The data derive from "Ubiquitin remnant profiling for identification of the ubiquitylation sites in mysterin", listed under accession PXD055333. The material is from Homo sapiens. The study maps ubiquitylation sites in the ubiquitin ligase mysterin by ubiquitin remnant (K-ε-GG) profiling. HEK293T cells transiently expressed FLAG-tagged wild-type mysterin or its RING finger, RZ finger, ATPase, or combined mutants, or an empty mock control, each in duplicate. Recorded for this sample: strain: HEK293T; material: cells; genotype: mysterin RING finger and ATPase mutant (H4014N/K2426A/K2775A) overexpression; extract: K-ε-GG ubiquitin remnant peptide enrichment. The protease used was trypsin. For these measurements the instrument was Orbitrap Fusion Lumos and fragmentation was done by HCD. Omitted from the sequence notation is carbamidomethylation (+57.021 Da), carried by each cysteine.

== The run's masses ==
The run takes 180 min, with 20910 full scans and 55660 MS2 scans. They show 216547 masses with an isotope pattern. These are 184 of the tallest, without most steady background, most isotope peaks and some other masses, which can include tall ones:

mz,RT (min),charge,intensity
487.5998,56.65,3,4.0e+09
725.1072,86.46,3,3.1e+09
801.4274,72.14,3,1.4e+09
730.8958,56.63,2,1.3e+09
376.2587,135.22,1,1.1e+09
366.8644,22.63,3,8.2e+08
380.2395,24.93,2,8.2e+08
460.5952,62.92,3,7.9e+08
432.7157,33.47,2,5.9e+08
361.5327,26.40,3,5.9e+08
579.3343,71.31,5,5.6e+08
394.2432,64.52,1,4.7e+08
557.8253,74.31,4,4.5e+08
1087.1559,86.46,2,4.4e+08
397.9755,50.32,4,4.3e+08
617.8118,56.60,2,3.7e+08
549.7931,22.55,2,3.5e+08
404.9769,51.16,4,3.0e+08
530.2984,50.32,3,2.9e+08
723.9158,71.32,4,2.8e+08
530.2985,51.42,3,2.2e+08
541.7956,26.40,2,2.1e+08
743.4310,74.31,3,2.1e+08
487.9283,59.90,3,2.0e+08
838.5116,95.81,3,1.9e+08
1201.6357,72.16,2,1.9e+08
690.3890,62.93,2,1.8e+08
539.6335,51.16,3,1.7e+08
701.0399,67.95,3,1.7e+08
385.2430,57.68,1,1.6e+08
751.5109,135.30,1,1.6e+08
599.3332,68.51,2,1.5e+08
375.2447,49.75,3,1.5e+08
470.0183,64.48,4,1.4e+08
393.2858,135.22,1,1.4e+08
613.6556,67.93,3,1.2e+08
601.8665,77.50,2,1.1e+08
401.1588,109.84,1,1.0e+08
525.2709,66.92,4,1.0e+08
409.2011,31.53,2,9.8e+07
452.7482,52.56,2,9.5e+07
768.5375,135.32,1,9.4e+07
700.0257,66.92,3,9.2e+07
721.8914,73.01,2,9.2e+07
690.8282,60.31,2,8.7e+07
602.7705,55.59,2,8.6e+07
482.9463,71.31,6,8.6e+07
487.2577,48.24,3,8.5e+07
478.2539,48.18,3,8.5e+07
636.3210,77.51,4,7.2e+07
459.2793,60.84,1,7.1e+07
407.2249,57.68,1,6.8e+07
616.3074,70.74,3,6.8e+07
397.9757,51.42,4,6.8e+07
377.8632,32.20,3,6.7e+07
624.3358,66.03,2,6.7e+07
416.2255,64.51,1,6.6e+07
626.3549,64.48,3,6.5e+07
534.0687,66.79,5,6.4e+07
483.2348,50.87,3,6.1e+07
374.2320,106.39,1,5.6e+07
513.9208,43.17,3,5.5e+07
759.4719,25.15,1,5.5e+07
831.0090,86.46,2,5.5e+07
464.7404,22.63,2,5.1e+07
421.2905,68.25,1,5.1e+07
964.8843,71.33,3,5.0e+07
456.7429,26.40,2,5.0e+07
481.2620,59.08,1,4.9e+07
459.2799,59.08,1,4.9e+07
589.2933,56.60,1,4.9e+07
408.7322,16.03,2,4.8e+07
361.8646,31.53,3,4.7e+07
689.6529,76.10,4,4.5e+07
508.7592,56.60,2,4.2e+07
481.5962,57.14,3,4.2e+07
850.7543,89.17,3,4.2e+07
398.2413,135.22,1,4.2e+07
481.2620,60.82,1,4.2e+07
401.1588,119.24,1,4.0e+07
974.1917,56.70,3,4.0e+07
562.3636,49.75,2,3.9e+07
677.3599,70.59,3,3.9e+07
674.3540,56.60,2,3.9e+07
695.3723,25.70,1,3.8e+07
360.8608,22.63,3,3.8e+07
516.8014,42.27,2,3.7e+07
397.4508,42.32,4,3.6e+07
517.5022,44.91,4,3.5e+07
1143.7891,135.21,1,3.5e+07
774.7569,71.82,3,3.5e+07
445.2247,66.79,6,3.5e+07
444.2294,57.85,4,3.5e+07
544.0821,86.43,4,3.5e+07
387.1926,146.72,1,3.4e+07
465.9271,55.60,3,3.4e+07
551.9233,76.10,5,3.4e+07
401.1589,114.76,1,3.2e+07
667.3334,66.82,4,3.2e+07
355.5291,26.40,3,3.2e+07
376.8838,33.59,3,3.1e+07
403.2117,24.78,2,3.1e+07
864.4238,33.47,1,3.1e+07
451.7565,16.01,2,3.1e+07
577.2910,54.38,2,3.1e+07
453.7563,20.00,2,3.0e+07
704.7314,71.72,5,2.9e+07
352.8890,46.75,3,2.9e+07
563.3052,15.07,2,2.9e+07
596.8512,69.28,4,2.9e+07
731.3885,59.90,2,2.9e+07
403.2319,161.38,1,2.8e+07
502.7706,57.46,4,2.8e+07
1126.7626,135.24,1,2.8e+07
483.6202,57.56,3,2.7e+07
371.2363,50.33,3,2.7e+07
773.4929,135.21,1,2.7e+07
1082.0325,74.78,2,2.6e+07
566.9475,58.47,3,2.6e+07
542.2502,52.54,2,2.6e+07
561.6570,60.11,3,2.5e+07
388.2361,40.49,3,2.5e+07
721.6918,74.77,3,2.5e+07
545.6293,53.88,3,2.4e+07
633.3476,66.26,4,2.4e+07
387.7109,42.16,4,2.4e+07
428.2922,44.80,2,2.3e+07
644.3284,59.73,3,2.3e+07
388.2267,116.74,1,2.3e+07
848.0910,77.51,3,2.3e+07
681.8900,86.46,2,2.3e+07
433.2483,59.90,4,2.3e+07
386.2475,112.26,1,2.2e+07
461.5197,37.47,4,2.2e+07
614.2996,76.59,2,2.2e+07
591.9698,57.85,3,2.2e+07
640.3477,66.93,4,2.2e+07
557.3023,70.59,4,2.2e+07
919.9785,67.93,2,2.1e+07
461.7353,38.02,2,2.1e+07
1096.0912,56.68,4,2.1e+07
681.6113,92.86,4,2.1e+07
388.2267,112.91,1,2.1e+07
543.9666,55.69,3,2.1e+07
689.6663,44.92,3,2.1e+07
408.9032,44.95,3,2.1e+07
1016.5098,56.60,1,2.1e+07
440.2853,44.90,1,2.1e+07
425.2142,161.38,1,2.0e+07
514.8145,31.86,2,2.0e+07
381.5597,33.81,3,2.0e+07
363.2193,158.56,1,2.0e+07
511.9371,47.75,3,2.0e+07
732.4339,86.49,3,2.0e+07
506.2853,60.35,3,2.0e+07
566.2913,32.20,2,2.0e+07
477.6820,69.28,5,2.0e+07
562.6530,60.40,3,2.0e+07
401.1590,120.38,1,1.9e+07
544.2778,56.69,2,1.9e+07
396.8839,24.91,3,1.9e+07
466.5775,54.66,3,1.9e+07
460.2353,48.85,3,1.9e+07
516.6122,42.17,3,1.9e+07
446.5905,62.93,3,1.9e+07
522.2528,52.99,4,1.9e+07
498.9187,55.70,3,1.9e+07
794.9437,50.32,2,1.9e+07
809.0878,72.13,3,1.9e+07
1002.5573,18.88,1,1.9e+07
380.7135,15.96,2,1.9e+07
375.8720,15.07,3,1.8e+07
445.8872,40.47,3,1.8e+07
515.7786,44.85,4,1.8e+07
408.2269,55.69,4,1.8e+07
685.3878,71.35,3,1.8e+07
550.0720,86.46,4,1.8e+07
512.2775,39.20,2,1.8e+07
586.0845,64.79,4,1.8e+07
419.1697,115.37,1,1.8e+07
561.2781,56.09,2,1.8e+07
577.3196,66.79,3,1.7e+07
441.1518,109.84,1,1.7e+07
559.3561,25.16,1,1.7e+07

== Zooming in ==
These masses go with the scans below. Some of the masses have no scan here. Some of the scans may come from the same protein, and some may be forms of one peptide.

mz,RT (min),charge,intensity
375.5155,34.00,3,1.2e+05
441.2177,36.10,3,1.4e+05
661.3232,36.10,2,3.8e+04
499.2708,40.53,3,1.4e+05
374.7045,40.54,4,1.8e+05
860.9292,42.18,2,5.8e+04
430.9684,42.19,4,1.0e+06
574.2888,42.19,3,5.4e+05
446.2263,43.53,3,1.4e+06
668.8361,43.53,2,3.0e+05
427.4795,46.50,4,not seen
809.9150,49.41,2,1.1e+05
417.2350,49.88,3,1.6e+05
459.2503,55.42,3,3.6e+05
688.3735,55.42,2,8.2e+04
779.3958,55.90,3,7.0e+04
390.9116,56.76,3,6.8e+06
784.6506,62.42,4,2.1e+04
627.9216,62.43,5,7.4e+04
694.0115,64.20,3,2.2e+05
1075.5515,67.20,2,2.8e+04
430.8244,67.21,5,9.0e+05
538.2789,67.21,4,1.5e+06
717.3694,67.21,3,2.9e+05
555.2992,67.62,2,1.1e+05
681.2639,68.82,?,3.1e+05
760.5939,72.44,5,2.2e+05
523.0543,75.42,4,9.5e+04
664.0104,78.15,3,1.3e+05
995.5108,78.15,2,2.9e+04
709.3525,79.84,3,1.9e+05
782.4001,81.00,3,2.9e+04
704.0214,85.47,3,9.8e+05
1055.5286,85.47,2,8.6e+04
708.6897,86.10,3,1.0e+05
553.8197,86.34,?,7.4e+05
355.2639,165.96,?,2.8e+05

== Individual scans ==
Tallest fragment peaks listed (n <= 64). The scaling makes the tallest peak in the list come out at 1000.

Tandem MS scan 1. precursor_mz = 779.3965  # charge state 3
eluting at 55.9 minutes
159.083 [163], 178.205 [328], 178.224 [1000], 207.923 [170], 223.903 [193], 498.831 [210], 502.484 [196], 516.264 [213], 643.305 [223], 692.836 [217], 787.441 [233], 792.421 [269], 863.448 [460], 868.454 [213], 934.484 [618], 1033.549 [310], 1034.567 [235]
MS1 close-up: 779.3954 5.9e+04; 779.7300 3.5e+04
Marked peaks:
- y8, 792.42
- y9 +A, 863.45
- y10 +A, 934.48
- y11 +V, 1033.55
- b10-H2O²⁺, 643.31
- b11-H2O²⁺, 692.84
Likeliest peptide: QKDTEPTNFK[GG]VAAGTLDASTK 0.45; QK[GG]DTEPTNFKVAAGTLDASTK 0.15
Localization is not certain.

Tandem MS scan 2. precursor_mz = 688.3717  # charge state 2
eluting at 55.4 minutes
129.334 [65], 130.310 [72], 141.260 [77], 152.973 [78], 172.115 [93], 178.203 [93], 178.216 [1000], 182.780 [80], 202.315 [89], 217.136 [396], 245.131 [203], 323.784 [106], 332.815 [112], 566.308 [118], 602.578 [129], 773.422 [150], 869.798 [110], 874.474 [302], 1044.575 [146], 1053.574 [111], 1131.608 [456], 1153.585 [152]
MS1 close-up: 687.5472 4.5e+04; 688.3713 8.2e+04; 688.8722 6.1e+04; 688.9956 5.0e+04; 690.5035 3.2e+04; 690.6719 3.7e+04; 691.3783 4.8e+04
Marked peaks:
- y5, 773.42
- y6 +T, 874.47
- y8 +GL, 1044.58
- y9 +S, 1131.61
- y9²⁺, 566.31
- b2 +ML, 245.13
- a2, 217.14
Likeliest peptide: MLSGLTK[GG]DLQR 0.90

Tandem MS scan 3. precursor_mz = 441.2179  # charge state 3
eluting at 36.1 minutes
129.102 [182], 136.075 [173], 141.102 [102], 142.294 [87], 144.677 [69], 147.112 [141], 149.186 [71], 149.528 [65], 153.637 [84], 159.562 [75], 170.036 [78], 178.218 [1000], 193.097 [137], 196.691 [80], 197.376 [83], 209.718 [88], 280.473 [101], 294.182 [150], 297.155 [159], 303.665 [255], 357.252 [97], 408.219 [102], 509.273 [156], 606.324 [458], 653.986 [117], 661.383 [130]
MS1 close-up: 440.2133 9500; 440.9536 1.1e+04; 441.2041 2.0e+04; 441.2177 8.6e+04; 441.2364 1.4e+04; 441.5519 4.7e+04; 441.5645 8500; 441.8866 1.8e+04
Marked peaks:
- y1 +K, 147.11
- y2 +F, 294.18
- y3 +N, 408.22
- y4 +T, 509.27
- y5 +P, 606.32
- y5²⁺, 303.67
- y1-H2O, 129.10
Likeliest peptide: QK[GG]DTEPTNFK 0.99

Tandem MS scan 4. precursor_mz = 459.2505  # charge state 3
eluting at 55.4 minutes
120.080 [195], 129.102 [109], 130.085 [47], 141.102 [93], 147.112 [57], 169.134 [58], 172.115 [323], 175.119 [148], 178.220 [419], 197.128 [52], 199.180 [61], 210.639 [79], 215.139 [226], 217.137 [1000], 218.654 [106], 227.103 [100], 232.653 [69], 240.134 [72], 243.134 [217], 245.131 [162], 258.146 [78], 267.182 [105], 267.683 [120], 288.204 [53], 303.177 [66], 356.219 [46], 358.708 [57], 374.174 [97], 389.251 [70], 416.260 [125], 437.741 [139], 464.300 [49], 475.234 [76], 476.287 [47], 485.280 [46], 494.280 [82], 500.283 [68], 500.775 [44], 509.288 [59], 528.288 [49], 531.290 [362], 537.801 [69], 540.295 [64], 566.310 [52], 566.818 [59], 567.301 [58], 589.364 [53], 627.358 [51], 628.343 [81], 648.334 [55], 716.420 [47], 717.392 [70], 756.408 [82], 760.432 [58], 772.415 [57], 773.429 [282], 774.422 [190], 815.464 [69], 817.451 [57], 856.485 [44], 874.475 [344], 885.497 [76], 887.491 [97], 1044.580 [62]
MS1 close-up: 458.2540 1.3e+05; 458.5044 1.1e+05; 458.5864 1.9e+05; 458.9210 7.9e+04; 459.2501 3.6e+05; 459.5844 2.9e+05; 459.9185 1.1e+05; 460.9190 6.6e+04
The same neutral mass as scan 2, in a different charge state and at about the same time. Shared peaks include that scan's b2, y5, y6, y8 and y9²⁺.
Marked peaks:
- y1 +R, 175.12
- y2 +Q, 303.18
- y3 +L, 416.26
- y4 +D, 531.29
- y5 +K[GG], 773.43
- y6 +T, 874.48
- y6²⁺, 437.74
- y7²⁺ +L, 494.28
- y8 +G, 1044.58
- y9²⁺ +S, 566.31
- b2 +ML, 245.13
- y7-H2O²⁺, 485.28
- a2, 217.14
- internal LSG-H2O, 240.13
- internal LSG, 258.15
Likeliest peptide: MLSGLTK[GG]DLQR 0.99

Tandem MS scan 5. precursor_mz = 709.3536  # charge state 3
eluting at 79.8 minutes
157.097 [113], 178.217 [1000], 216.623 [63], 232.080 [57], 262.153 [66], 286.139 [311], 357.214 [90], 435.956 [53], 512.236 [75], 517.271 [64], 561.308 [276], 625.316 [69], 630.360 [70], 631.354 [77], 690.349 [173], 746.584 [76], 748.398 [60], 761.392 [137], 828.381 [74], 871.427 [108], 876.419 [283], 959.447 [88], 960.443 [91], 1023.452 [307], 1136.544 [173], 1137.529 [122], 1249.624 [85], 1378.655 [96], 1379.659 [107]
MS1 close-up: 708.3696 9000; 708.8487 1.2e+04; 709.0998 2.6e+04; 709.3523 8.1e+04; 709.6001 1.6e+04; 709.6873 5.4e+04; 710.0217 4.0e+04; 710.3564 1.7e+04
Marked peaks:
- y2 +SR, 262.15
- y4 +GK[GG], 561.31
- y5 +E, 690.35
- y6 +A, 761.39
- y7 +D, 876.42
- y8 +M[Oxidation], 1023.45
- y8²⁺, 512.24
- y9 +L, 1136.54
- y10 +L, 1249.62
- y10²⁺, 625.32
- y11 +E, 1378.66
- y14²⁺ +TYV, 871.43
- b2 +VG, 157.10
- b3 +E, 286.14
- b7, 748.40
- y11 iso1, 1379.66
Likeliest peptide: VGEVTYVELLM[Oxidation]DAEGK[GG]SR 0.99

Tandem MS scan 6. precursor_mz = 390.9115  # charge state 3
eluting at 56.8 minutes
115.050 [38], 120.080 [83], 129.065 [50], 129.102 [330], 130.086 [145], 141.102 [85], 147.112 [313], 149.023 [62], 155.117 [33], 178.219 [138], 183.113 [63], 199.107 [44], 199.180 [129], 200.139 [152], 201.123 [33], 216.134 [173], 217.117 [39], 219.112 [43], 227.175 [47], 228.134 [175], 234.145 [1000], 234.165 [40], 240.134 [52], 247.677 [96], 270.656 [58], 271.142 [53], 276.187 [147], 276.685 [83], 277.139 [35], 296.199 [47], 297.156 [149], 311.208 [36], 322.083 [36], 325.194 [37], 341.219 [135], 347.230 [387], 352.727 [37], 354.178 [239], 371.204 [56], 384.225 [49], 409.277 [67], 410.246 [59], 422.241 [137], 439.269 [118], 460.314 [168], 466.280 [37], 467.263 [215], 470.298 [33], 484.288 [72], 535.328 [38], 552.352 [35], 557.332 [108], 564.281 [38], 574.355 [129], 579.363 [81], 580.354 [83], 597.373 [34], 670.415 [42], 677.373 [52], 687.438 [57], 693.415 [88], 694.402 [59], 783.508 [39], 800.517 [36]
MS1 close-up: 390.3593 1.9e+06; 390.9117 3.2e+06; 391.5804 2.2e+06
Marked peaks:
- y1 +K, 147.11
- y2 +S, 234.15
- y3 +I, 347.23
- y4 +L, 460.31
- y5 +N, 574.36
- y6 +L, 687.44
- y7 +L, 800.52
- b2 +QK[GG], 371.20
- b3 +L, 484.29
- b4 +L, 597.37
- y1-H2O, 129.10
- y1-NH3, 130.09
- y2-H2O, 216.13
- y2-NH3, 217.12
- y5-NH3, 557.33
- y6-NH3, 670.42
- y7-NH3, 783.51
- b2-NH3, 354.18
- b3-H2O, 466.28
- b3-NH3, 467.26
- b4-H2O, 579.36
- b4-NH3, 580.35
- internal IS-H2O, 183.11
- internal LL-CO, 199.18
- internal LN-CO, 200.14
- internal IS, 201.12
- internal LL, 227.18
- internal LN, 228.13
- internal LLN, 341.22
Likeliest peptide: QK[GG]LLNLISK 0.99

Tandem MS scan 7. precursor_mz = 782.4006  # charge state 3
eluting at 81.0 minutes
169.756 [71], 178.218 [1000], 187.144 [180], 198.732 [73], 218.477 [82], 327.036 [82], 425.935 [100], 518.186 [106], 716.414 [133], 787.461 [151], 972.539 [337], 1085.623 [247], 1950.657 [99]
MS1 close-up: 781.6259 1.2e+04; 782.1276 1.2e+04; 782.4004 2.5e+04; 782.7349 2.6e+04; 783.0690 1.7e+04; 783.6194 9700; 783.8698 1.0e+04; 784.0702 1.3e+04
Marked peaks:
- y4, 716.41
- y5 +A, 787.46
- y7 +NA, 972.54
- y8 +L, 1085.62
- a2, 187.14
Likeliest peptide: TIQQCCENILLNAAWLK[GG]R 0.60

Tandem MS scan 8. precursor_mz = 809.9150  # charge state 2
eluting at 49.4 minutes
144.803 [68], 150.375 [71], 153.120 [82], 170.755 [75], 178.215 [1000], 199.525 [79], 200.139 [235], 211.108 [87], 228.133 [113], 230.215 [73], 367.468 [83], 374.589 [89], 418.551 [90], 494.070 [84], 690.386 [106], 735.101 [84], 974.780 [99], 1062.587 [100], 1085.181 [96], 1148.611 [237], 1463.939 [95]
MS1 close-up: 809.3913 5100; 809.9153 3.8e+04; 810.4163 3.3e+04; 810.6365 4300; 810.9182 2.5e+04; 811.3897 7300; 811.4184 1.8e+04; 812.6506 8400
Marked peaks:
- y5, 690.39
- y10, 1148.61
- b2 +NL, 228.13
- b2-NH3, 211.11
- a2, 200.14
Likeliest peptide: NLDQSGTNVAK[GG]VMK 0.55

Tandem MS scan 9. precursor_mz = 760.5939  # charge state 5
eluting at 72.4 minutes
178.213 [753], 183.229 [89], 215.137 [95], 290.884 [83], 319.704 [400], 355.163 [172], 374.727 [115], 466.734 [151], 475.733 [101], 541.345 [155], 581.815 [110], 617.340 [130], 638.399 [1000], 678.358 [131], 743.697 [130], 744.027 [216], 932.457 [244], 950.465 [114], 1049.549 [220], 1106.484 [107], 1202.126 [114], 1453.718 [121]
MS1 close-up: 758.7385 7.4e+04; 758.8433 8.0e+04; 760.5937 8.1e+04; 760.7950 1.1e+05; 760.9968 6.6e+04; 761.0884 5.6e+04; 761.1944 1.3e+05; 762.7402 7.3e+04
Marked peaks:
- y5, 541.35
- y6 +P, 638.40
- y6²⁺, 319.70
- b6, 678.36
- b9 +NAS, 950.47
- b9²⁺, 475.73
- b10 +V, 1049.55
- b11²⁺ +L, 581.82
- b12²⁺ +A, 617.34
- b14 +YG, 1453.72
- b9-H2O, 932.46
- b9-H2O²⁺, 466.73
- internal PEQ, 355.16
Likeliest peptide: HLLEGQNASVLAYGPTGAGK[GG]THTMLGSPEQPGVIPR with an M+1 precursor 0.60

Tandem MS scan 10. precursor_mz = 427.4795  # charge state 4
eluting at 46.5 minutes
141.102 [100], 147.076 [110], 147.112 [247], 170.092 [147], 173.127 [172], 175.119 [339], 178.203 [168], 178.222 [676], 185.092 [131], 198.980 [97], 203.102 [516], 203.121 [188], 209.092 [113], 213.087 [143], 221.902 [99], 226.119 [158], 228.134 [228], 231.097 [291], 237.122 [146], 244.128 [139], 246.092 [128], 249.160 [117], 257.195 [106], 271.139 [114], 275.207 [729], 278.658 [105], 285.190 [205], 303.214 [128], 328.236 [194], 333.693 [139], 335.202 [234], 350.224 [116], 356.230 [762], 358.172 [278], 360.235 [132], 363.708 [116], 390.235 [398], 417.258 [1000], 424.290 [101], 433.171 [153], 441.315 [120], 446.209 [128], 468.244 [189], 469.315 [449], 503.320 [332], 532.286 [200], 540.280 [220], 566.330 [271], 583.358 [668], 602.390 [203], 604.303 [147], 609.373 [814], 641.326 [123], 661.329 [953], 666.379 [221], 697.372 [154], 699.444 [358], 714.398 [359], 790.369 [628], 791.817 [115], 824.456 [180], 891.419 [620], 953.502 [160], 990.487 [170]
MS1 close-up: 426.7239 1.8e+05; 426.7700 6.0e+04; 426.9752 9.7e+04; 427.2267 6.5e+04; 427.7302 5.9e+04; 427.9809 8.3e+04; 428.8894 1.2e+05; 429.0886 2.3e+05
Marked peaks:
- y1 +K, 147.11
- y2 +K, 275.21
- y3 +D, 390.24
- y4 +I, 503.32
- y5 +Y, 666.38
- y5²⁺, 333.69
- y7 +GT, 824.46
- y8 +E, 953.50
- b5, 641.33
- y8-H2O²⁺, 468.24
Likeliest peptide: TPK[GG]EAIEGTYIDKK 0.99

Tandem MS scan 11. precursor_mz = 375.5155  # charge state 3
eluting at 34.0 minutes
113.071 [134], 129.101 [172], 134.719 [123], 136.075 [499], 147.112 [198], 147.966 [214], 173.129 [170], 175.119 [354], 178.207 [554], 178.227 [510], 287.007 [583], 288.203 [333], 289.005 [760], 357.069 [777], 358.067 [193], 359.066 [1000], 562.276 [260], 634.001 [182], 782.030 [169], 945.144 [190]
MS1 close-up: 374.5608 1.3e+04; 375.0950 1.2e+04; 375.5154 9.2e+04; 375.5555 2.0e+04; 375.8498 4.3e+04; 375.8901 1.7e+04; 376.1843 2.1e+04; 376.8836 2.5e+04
Marked peaks: nothing assigned
Likeliest peptide: unassigned

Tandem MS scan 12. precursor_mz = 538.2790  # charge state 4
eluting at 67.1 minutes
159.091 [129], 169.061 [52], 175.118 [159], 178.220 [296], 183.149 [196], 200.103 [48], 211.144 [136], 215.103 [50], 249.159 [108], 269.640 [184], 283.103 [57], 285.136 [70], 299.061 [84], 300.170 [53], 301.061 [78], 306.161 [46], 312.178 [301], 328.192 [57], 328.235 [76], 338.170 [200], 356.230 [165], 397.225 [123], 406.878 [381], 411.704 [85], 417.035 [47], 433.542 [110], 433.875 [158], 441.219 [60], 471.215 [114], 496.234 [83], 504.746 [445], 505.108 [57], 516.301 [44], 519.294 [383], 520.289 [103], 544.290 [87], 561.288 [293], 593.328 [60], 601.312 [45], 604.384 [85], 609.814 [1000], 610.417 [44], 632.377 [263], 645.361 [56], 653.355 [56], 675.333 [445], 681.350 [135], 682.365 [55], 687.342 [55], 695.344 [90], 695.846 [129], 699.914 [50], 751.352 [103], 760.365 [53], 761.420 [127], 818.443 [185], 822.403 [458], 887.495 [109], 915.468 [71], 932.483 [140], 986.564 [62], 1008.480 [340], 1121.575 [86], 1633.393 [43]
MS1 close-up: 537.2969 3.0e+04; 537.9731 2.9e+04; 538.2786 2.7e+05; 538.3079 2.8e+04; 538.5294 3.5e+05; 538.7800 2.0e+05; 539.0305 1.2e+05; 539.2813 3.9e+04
Marked peaks:
- y1 +R, 175.12
- y2 +H, 312.18
- y3 +E, 441.22
- y4²⁺ +P, 269.64
- y5 +H, 675.33
- y5²⁺, 338.17
- y6 +F, 822.40
- y6²⁺, 411.70
- y7 +W, 1008.48
- y7²⁺, 504.75
- y8 +L, 1121.58
- y8²⁺, 561.29
- y9²⁺ +P, 609.81
- y9³⁺, 406.88
- y11²⁺ +GN, 695.34
- b2 +K[GG]L, 356.23
- b3 +Y, 519.29
- b4 +L, 632.38
- b5 +E, 761.42
- b6 +G, 818.44
- b7 +N, 932.48
- y7-NH3²⁺, 496.23
- y12-NH3²⁺, 751.35
- a2, 328.24
- a4, 604.38
- internal PL-CO, 183.15
- internal PL, 211.14
- internal FH, 285.14
- internal LW, 300.17
- internal PLW, 397.23
- internal WFH, 471.22
- internal PLWF, 544.29
- internal PLWFH, 681.35
- immonium W, 159.09
- y11²⁺ iso1, 695.85
Likeliest peptide: K[GG]LYLEGNPLWFHPEHR 0.99

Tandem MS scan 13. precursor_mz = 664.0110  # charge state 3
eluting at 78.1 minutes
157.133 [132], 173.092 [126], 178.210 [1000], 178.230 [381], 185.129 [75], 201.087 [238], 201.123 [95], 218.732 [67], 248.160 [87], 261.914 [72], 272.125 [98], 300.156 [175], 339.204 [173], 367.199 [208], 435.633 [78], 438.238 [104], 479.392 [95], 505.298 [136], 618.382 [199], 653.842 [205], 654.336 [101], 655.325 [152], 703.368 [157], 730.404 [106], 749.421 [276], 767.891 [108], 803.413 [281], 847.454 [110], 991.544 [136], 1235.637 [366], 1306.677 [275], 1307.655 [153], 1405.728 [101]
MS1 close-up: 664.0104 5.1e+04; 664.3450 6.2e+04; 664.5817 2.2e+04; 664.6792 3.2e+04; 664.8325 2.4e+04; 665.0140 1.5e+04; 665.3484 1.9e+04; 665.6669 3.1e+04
Marked peaks:
- y2 +TK, 248.16
- y5 +SGL, 505.30
- y6 +L, 618.38
- y7 +M, 749.42
- y8 +K[GG], 991.54
- y10 +DE, 1235.64
- y11 +A, 1306.68
- y11²⁺, 653.84
- y12 +V, 1405.73
- y12²⁺, 703.37
- y13²⁺ +E, 767.89
- y14²⁺ +A, 803.41
- b2 +EA, 201.09
- b3 +A, 272.13
- y4-NH3²⁺, 201.12
- b4-H2O, 367.20
- b5-H2O, 438.24
- a2, 173.09
- internal AL-CO, 157.13
- internal AL, 185.13
- internal AEV, 300.16
Likeliest peptide: EAALAEVADEK[GG]MLSGLTK 0.99

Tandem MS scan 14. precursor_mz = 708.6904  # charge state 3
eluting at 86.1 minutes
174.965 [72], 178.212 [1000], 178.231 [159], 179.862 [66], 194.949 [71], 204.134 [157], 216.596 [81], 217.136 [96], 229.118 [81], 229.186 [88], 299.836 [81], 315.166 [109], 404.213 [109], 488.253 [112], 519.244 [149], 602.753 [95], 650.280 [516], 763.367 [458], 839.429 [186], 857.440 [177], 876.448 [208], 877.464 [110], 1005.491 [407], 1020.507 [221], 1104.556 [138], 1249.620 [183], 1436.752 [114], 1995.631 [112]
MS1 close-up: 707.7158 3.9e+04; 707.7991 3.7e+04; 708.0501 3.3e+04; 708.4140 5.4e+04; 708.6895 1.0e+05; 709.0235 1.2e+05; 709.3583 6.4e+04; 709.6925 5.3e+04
Marked peaks:
- y2 +GK, 204.13
- y4 +AE, 404.21
- y5 +D, 519.24
- y6 +M, 650.28
- y7 +L, 763.37
- y8 +L, 876.45
- y9 +E, 1005.49
- y10 +V, 1104.56
- b7, 857.44
- b8 +Y, 1020.51
- y3-H2O, 315.17
- y11-H2O, 1249.62
- b7-H2O, 839.43
- internal EV, 229.12
Likeliest peptide: EK[GG]VGEVTYVELLMDAEGK 0.99

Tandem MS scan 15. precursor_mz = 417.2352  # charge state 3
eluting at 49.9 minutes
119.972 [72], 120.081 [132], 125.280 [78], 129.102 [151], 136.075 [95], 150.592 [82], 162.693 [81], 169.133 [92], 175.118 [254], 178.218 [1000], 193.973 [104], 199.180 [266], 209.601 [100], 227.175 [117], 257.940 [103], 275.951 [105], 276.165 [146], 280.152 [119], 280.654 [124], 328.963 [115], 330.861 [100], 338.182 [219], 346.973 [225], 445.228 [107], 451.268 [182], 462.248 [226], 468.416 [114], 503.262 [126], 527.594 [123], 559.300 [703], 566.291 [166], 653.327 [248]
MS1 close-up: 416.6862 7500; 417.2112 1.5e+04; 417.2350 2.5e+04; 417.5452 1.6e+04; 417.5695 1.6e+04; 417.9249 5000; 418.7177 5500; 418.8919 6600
Marked peaks:
- y1 +R, 175.12
- y2 +Y, 338.18
- y3 +L, 451.27
- y4 +D, 566.29
- y5 +S, 653.33
- b2 +LL, 227.18
- y7-H2O²⁺, 503.26
- a2, 199.18
- immonium Y, 136.08
Likeliest peptide: LLQK[GG]SDLYR 0.99

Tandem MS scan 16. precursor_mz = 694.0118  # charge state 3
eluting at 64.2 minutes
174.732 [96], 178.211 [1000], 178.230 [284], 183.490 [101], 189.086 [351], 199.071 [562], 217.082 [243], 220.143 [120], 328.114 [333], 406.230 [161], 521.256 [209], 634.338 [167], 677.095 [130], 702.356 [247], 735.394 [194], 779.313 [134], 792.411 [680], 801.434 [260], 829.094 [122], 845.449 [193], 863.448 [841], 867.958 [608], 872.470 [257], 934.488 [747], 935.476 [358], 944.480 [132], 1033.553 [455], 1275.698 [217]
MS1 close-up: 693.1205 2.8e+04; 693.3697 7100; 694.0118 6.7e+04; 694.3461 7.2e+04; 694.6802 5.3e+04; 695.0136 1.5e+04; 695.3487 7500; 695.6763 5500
Marked peaks:
- y4, 406.23
- y5 +D, 521.26
- y6 +L, 634.34
- y7 +T, 735.39
- y8 +G, 792.41
- y9 +A, 863.45
- y10 +A, 934.49
- y11 +V, 1033.55
- y12 +K[GG], 1275.70
- y16²⁺, 867.96
- b2 +DT, 217.08
- y9-H2O, 845.45
- b2-H2O, 199.07
- b3-H2O, 328.11
- a2, 189.09
- internal PTNFK[GG], 702.36
Likeliest peptide: DTEPTNFK[GG]VAAGTLDASTK 0.99

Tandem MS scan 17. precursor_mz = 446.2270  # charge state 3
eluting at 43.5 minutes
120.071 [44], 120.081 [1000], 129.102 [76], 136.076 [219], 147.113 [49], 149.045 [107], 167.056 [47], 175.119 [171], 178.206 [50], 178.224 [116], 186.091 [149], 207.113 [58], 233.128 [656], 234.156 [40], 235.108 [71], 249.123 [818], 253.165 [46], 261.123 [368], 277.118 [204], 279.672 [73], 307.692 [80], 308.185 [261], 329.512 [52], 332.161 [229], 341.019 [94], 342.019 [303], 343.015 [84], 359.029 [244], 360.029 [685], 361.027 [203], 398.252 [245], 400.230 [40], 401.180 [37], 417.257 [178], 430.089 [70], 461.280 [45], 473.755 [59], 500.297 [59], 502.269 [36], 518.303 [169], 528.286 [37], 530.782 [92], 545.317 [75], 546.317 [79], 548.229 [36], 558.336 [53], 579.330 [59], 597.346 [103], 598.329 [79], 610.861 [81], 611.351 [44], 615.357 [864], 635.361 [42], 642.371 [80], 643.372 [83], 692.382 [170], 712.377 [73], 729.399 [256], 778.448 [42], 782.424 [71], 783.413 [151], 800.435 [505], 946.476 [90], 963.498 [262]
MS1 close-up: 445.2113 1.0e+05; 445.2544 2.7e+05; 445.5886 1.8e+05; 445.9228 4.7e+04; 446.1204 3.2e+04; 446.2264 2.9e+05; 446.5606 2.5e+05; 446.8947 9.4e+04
Marked peaks:
- y1 +R, 175.12
- y2 +K[GG], 417.26
- y3 +T, 518.30
- y4 +P, 615.36
- y4²⁺, 308.19
- y5 +N, 729.40
- y6 +A, 800.44
- y7 +Y, 963.50
- y8²⁺ +P, 530.78
- b2 +FE, 277.12
- y2-NH3, 400.23
- y3-H2O, 500.30
- y4-H2O, 597.35
- y4-NH3, 598.33
- y5-NH3, 712.38
- y6-H2O, 782.42
- y6-NH3, 783.41
- y7-NH3, 946.48
- a2, 249.12
- internal YA-CO, 207.11
- internal PY-CO, 233.13
- internal YA, 235.11
- internal PY, 261.12
- internal PYA, 332.16
- immonium F, 120.08
- immonium Y, 136.08
Likeliest peptide: FEPYANPTK[GG]R 0.99

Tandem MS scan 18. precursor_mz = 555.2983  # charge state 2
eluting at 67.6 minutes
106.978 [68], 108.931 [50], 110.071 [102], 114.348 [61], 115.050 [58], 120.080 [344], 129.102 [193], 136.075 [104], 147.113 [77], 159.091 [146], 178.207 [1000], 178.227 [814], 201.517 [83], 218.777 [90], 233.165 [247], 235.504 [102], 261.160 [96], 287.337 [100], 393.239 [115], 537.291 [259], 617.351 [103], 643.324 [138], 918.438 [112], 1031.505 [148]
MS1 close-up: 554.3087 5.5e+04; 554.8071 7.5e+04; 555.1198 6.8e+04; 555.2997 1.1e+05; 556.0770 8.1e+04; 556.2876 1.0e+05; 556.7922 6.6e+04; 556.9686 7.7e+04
Marked peaks: nothing assigned
Likeliest peptide: unknown

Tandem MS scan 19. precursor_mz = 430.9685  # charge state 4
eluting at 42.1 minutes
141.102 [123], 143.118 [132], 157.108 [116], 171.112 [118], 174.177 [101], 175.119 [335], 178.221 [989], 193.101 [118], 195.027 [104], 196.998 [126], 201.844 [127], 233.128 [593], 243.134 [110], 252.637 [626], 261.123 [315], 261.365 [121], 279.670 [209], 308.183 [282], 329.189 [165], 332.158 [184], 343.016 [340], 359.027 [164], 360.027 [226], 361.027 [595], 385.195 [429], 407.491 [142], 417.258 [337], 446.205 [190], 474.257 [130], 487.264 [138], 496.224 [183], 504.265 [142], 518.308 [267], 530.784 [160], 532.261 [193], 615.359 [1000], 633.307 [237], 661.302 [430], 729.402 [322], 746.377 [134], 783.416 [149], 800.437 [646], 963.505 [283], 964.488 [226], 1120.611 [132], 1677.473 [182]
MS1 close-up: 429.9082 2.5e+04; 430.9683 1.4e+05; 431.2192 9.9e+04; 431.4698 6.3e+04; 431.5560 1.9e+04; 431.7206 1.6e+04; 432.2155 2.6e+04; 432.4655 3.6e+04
Compared with scan 17, this peptide measures about 384.19 Da heavier. The peaks in common include that scan's y2, y3, y4, y4²⁺, y5, y6, y7 and y8²⁺. Shifted by that mass: that scan's b2 to 661.30 (b6 here).
Marked peaks:
- y1 +R, 175.12
- y2 +K[GG], 417.26
- y3 +T, 518.31
- y4 +P, 615.36
- y4²⁺, 308.18
- y5 +N, 729.40
- y6 +A, 800.44
- y7 +Y, 963.51
- y8²⁺ +P, 530.78
- b4, 385.20
- b4²⁺, 193.10
- b5 +F, 532.26
- b6 +E, 661.30
- y1-H2O, 157.11
- y6-NH3, 783.42
- a5, 504.27
- internal PY-CO, 233.13
- internal PY, 261.12
- internal PYAN, 446.21
Likeliest peptide: GGNRFEPYANPTK[GG]R 0.99

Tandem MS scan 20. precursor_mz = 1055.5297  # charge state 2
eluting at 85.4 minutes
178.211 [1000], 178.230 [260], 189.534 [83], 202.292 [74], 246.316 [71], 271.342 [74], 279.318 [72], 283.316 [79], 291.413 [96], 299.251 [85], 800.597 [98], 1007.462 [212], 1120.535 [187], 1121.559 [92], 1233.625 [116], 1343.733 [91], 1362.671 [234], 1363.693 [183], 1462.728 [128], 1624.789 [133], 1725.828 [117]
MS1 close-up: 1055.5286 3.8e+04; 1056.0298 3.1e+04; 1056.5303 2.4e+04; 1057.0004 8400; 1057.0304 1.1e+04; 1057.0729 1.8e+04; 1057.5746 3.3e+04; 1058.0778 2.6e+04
Compared with scan 5, this peptide measures about 15.99 Da lighter. Shifted by that mass: that scan's y8 to 1007.46, y9 to 1120.54, y10 to 1233.63, y11 to 1362.67.
Marked peaks:
- y8, 1007.46
- y9 +L, 1120.54
- y10 +L, 1233.63
- y11 +E, 1362.67
- y13 +YV, 1624.79
- y14 +T, 1725.83
Likeliest peptide: VGEVTYVELLMDAEGK[GG]SR 0.90

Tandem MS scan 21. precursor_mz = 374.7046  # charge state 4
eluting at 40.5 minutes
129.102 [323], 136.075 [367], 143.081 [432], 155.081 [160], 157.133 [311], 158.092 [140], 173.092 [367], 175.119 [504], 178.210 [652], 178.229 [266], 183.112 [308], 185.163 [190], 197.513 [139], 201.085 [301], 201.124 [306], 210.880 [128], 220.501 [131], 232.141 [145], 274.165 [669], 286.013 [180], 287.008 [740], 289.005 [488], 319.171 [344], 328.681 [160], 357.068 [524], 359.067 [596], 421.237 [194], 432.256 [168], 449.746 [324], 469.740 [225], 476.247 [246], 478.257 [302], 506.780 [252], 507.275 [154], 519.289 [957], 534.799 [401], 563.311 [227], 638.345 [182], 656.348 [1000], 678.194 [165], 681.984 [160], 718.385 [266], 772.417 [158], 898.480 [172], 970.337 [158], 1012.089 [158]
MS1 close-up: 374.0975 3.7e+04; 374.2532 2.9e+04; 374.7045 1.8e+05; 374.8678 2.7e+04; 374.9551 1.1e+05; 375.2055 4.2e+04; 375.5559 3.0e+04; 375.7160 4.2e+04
Marked peaks:
- y1 +R, 175.12
- y2 +G, 232.14
- y3 +S, 319.17
- y4 +L, 432.26
- y5 +S, 519.29
- y6 +H, 656.35
- y6²⁺, 328.68
- y7 +K[GG], 898.48
- y7²⁺, 449.75
- y9²⁺ +LN, 563.31
- b2 +AA, 143.08
- y1-NH3, 158.09
- y6-H2O, 638.35
Likeliest peptide: AAEVLNK[GG]HSLSGR 0.99

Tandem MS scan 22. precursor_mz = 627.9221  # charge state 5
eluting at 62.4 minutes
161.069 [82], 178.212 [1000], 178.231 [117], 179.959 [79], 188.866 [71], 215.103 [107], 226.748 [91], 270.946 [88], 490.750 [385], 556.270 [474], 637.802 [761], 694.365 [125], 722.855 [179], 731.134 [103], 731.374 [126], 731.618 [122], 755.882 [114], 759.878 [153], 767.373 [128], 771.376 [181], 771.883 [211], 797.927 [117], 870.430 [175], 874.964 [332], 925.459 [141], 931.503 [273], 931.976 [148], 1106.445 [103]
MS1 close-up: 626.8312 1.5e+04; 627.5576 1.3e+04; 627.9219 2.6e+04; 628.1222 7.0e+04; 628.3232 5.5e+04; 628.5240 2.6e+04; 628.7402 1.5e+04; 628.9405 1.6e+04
Marked peaks:
- y7, 767.37
- y9²⁺ +GR, 490.75
- y10²⁺ +M, 556.27
- y11²⁺ +Y, 637.80
- y13²⁺ +GI, 722.86
- y14²⁺ +P, 771.38
- y16²⁺ +PT, 870.43
- b2 +VD, 215.10
- b13²⁺, 797.93
- b15²⁺ +PG, 874.96
- b16²⁺ +I, 931.50
- y14²⁺ iso1, 771.88
Likeliest peptide: VDFSITK[GG]RPHTPTPGIYMGRPTYGSSR 0.90

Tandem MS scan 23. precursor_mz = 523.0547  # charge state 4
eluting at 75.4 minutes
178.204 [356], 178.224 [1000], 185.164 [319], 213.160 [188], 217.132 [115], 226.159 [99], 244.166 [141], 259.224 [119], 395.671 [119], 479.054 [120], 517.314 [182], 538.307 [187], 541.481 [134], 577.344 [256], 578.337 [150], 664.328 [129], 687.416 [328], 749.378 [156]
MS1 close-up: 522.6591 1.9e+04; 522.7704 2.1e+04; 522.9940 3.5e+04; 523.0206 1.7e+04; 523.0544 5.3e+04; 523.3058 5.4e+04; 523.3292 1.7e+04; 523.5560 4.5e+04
Marked peaks:
- y4, 538.31
- b2 +LV, 213.16
- b6, 577.34
- a2, 185.16
Likeliest peptide: LVHVAGPGPTGPIK[GG]IFPFK 0.60

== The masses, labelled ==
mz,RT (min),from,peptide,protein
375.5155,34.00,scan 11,no label,-
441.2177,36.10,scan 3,QK[GG]DTEPTNFK,NCAPH
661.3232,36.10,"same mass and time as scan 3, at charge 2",QK[GG]DTEPTNFK,NCAPH
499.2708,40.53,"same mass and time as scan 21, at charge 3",AAEVLNK[GG]HSLSGR,HNRNPM
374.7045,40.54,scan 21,AAEVLNK[GG]HSLSGR,HNRNPM
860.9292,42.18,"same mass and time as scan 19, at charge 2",GGNRFEPYANPTK[GG]R,HNRNPM
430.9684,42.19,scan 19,GGNRFEPYANPTK[GG]R,HNRNPM
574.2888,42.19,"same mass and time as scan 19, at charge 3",GGNRFEPYANPTK[GG]R,HNRNPM
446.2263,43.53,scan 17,FEPYANPTK[GG]R,HNRNPM
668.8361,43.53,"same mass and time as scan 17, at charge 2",FEPYANPTK[GG]R,HNRNPM
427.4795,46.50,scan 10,TPK[GG]EAIEGTYIDKK,RPS11
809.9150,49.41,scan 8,NLDQSGTNVAK[GG]VMK (uncertain),"APOL2, if the peptide is right"
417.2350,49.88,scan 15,LLQK[GG]SDLYR,TGFBRAP1
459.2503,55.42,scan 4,MLSGLTK[GG]DLQR,NCAPH
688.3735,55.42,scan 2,MLSGLTK[GG]DLQR,NCAPH
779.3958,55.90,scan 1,QKDTEPTNFK[GG]VAAGTLDASTK (only a guess),"NCAPH, if the peptide is right"
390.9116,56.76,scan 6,QK[GG]LLNLISK,PMAIP1
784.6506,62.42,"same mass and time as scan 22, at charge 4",VDFSITK[GG]RPHTPTPGIYMGRPTYGSSR,TRA2B
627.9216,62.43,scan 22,VDFSITK[GG]RPHTPTPGIYMGRPTYGSSR,TRA2B
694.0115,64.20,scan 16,DTEPTNFK[GG]VAAGTLDASTK,NCAPH
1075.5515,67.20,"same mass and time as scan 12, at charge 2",K[GG]LYLEGNPLWFHPEHR,STK11IP
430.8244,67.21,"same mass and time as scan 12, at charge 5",K[GG]LYLEGNPLWFHPEHR,STK11IP
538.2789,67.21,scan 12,K[GG]LYLEGNPLWFHPEHR,STK11IP
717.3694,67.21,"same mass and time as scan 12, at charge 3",K[GG]LYLEGNPLWFHPEHR,STK11IP
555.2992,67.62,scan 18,no label,-
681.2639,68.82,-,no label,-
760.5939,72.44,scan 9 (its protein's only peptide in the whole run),HLLEGQNASVLAYGPTGAGK[GG]THTMLGSPEQPGVIPR with an M+1 precursor (uncertain),"KIF22, if the peptide is right (rests on one peptide)"
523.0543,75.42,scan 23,LVHVAGPGPTGPIK[GG]IFPFK (uncertain),"STK11IP, if the peptide is right"
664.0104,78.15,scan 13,EAALAEVADEK[GG]MLSGLTK,NCAPH
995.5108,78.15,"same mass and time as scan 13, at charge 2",EAALAEVADEK[GG]MLSGLTK,NCAPH
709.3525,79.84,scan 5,VGEVTYVELLM[Oxidation]DAEGK[GG]SR,HNRNPM
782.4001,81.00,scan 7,TIQQCCENILLNAAWLK[GG]R (uncertain),"NPEPPS, if the peptide is right"
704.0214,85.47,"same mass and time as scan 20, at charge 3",VGEVTYVELLMDAEGK[GG]SR,HNRNPM
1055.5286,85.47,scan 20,VGEVTYVELLMDAEGK[GG]SR,HNRNPM
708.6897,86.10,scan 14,EK[GG]VGEVTYVELLMDAEGK,HNRNPM
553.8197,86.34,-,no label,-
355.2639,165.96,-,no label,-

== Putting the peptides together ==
- Scans 2, 3, 4, 13 and 16: 4 peptides of Condensin complex subunit 2 (NCAPH, Q15003). These scans cover residues 143-163 and 675-696 of its 741 residues. Scan 1 may belong here too.
- Scans 5, 14, 17, 19, 20 and 21: 5 peptides of Heterogeneous nuclear ribonucleoprotein M (HNRNPM, P52272). These scans cover residues 57-70, 93-112 and 128-140 of its 730 residues.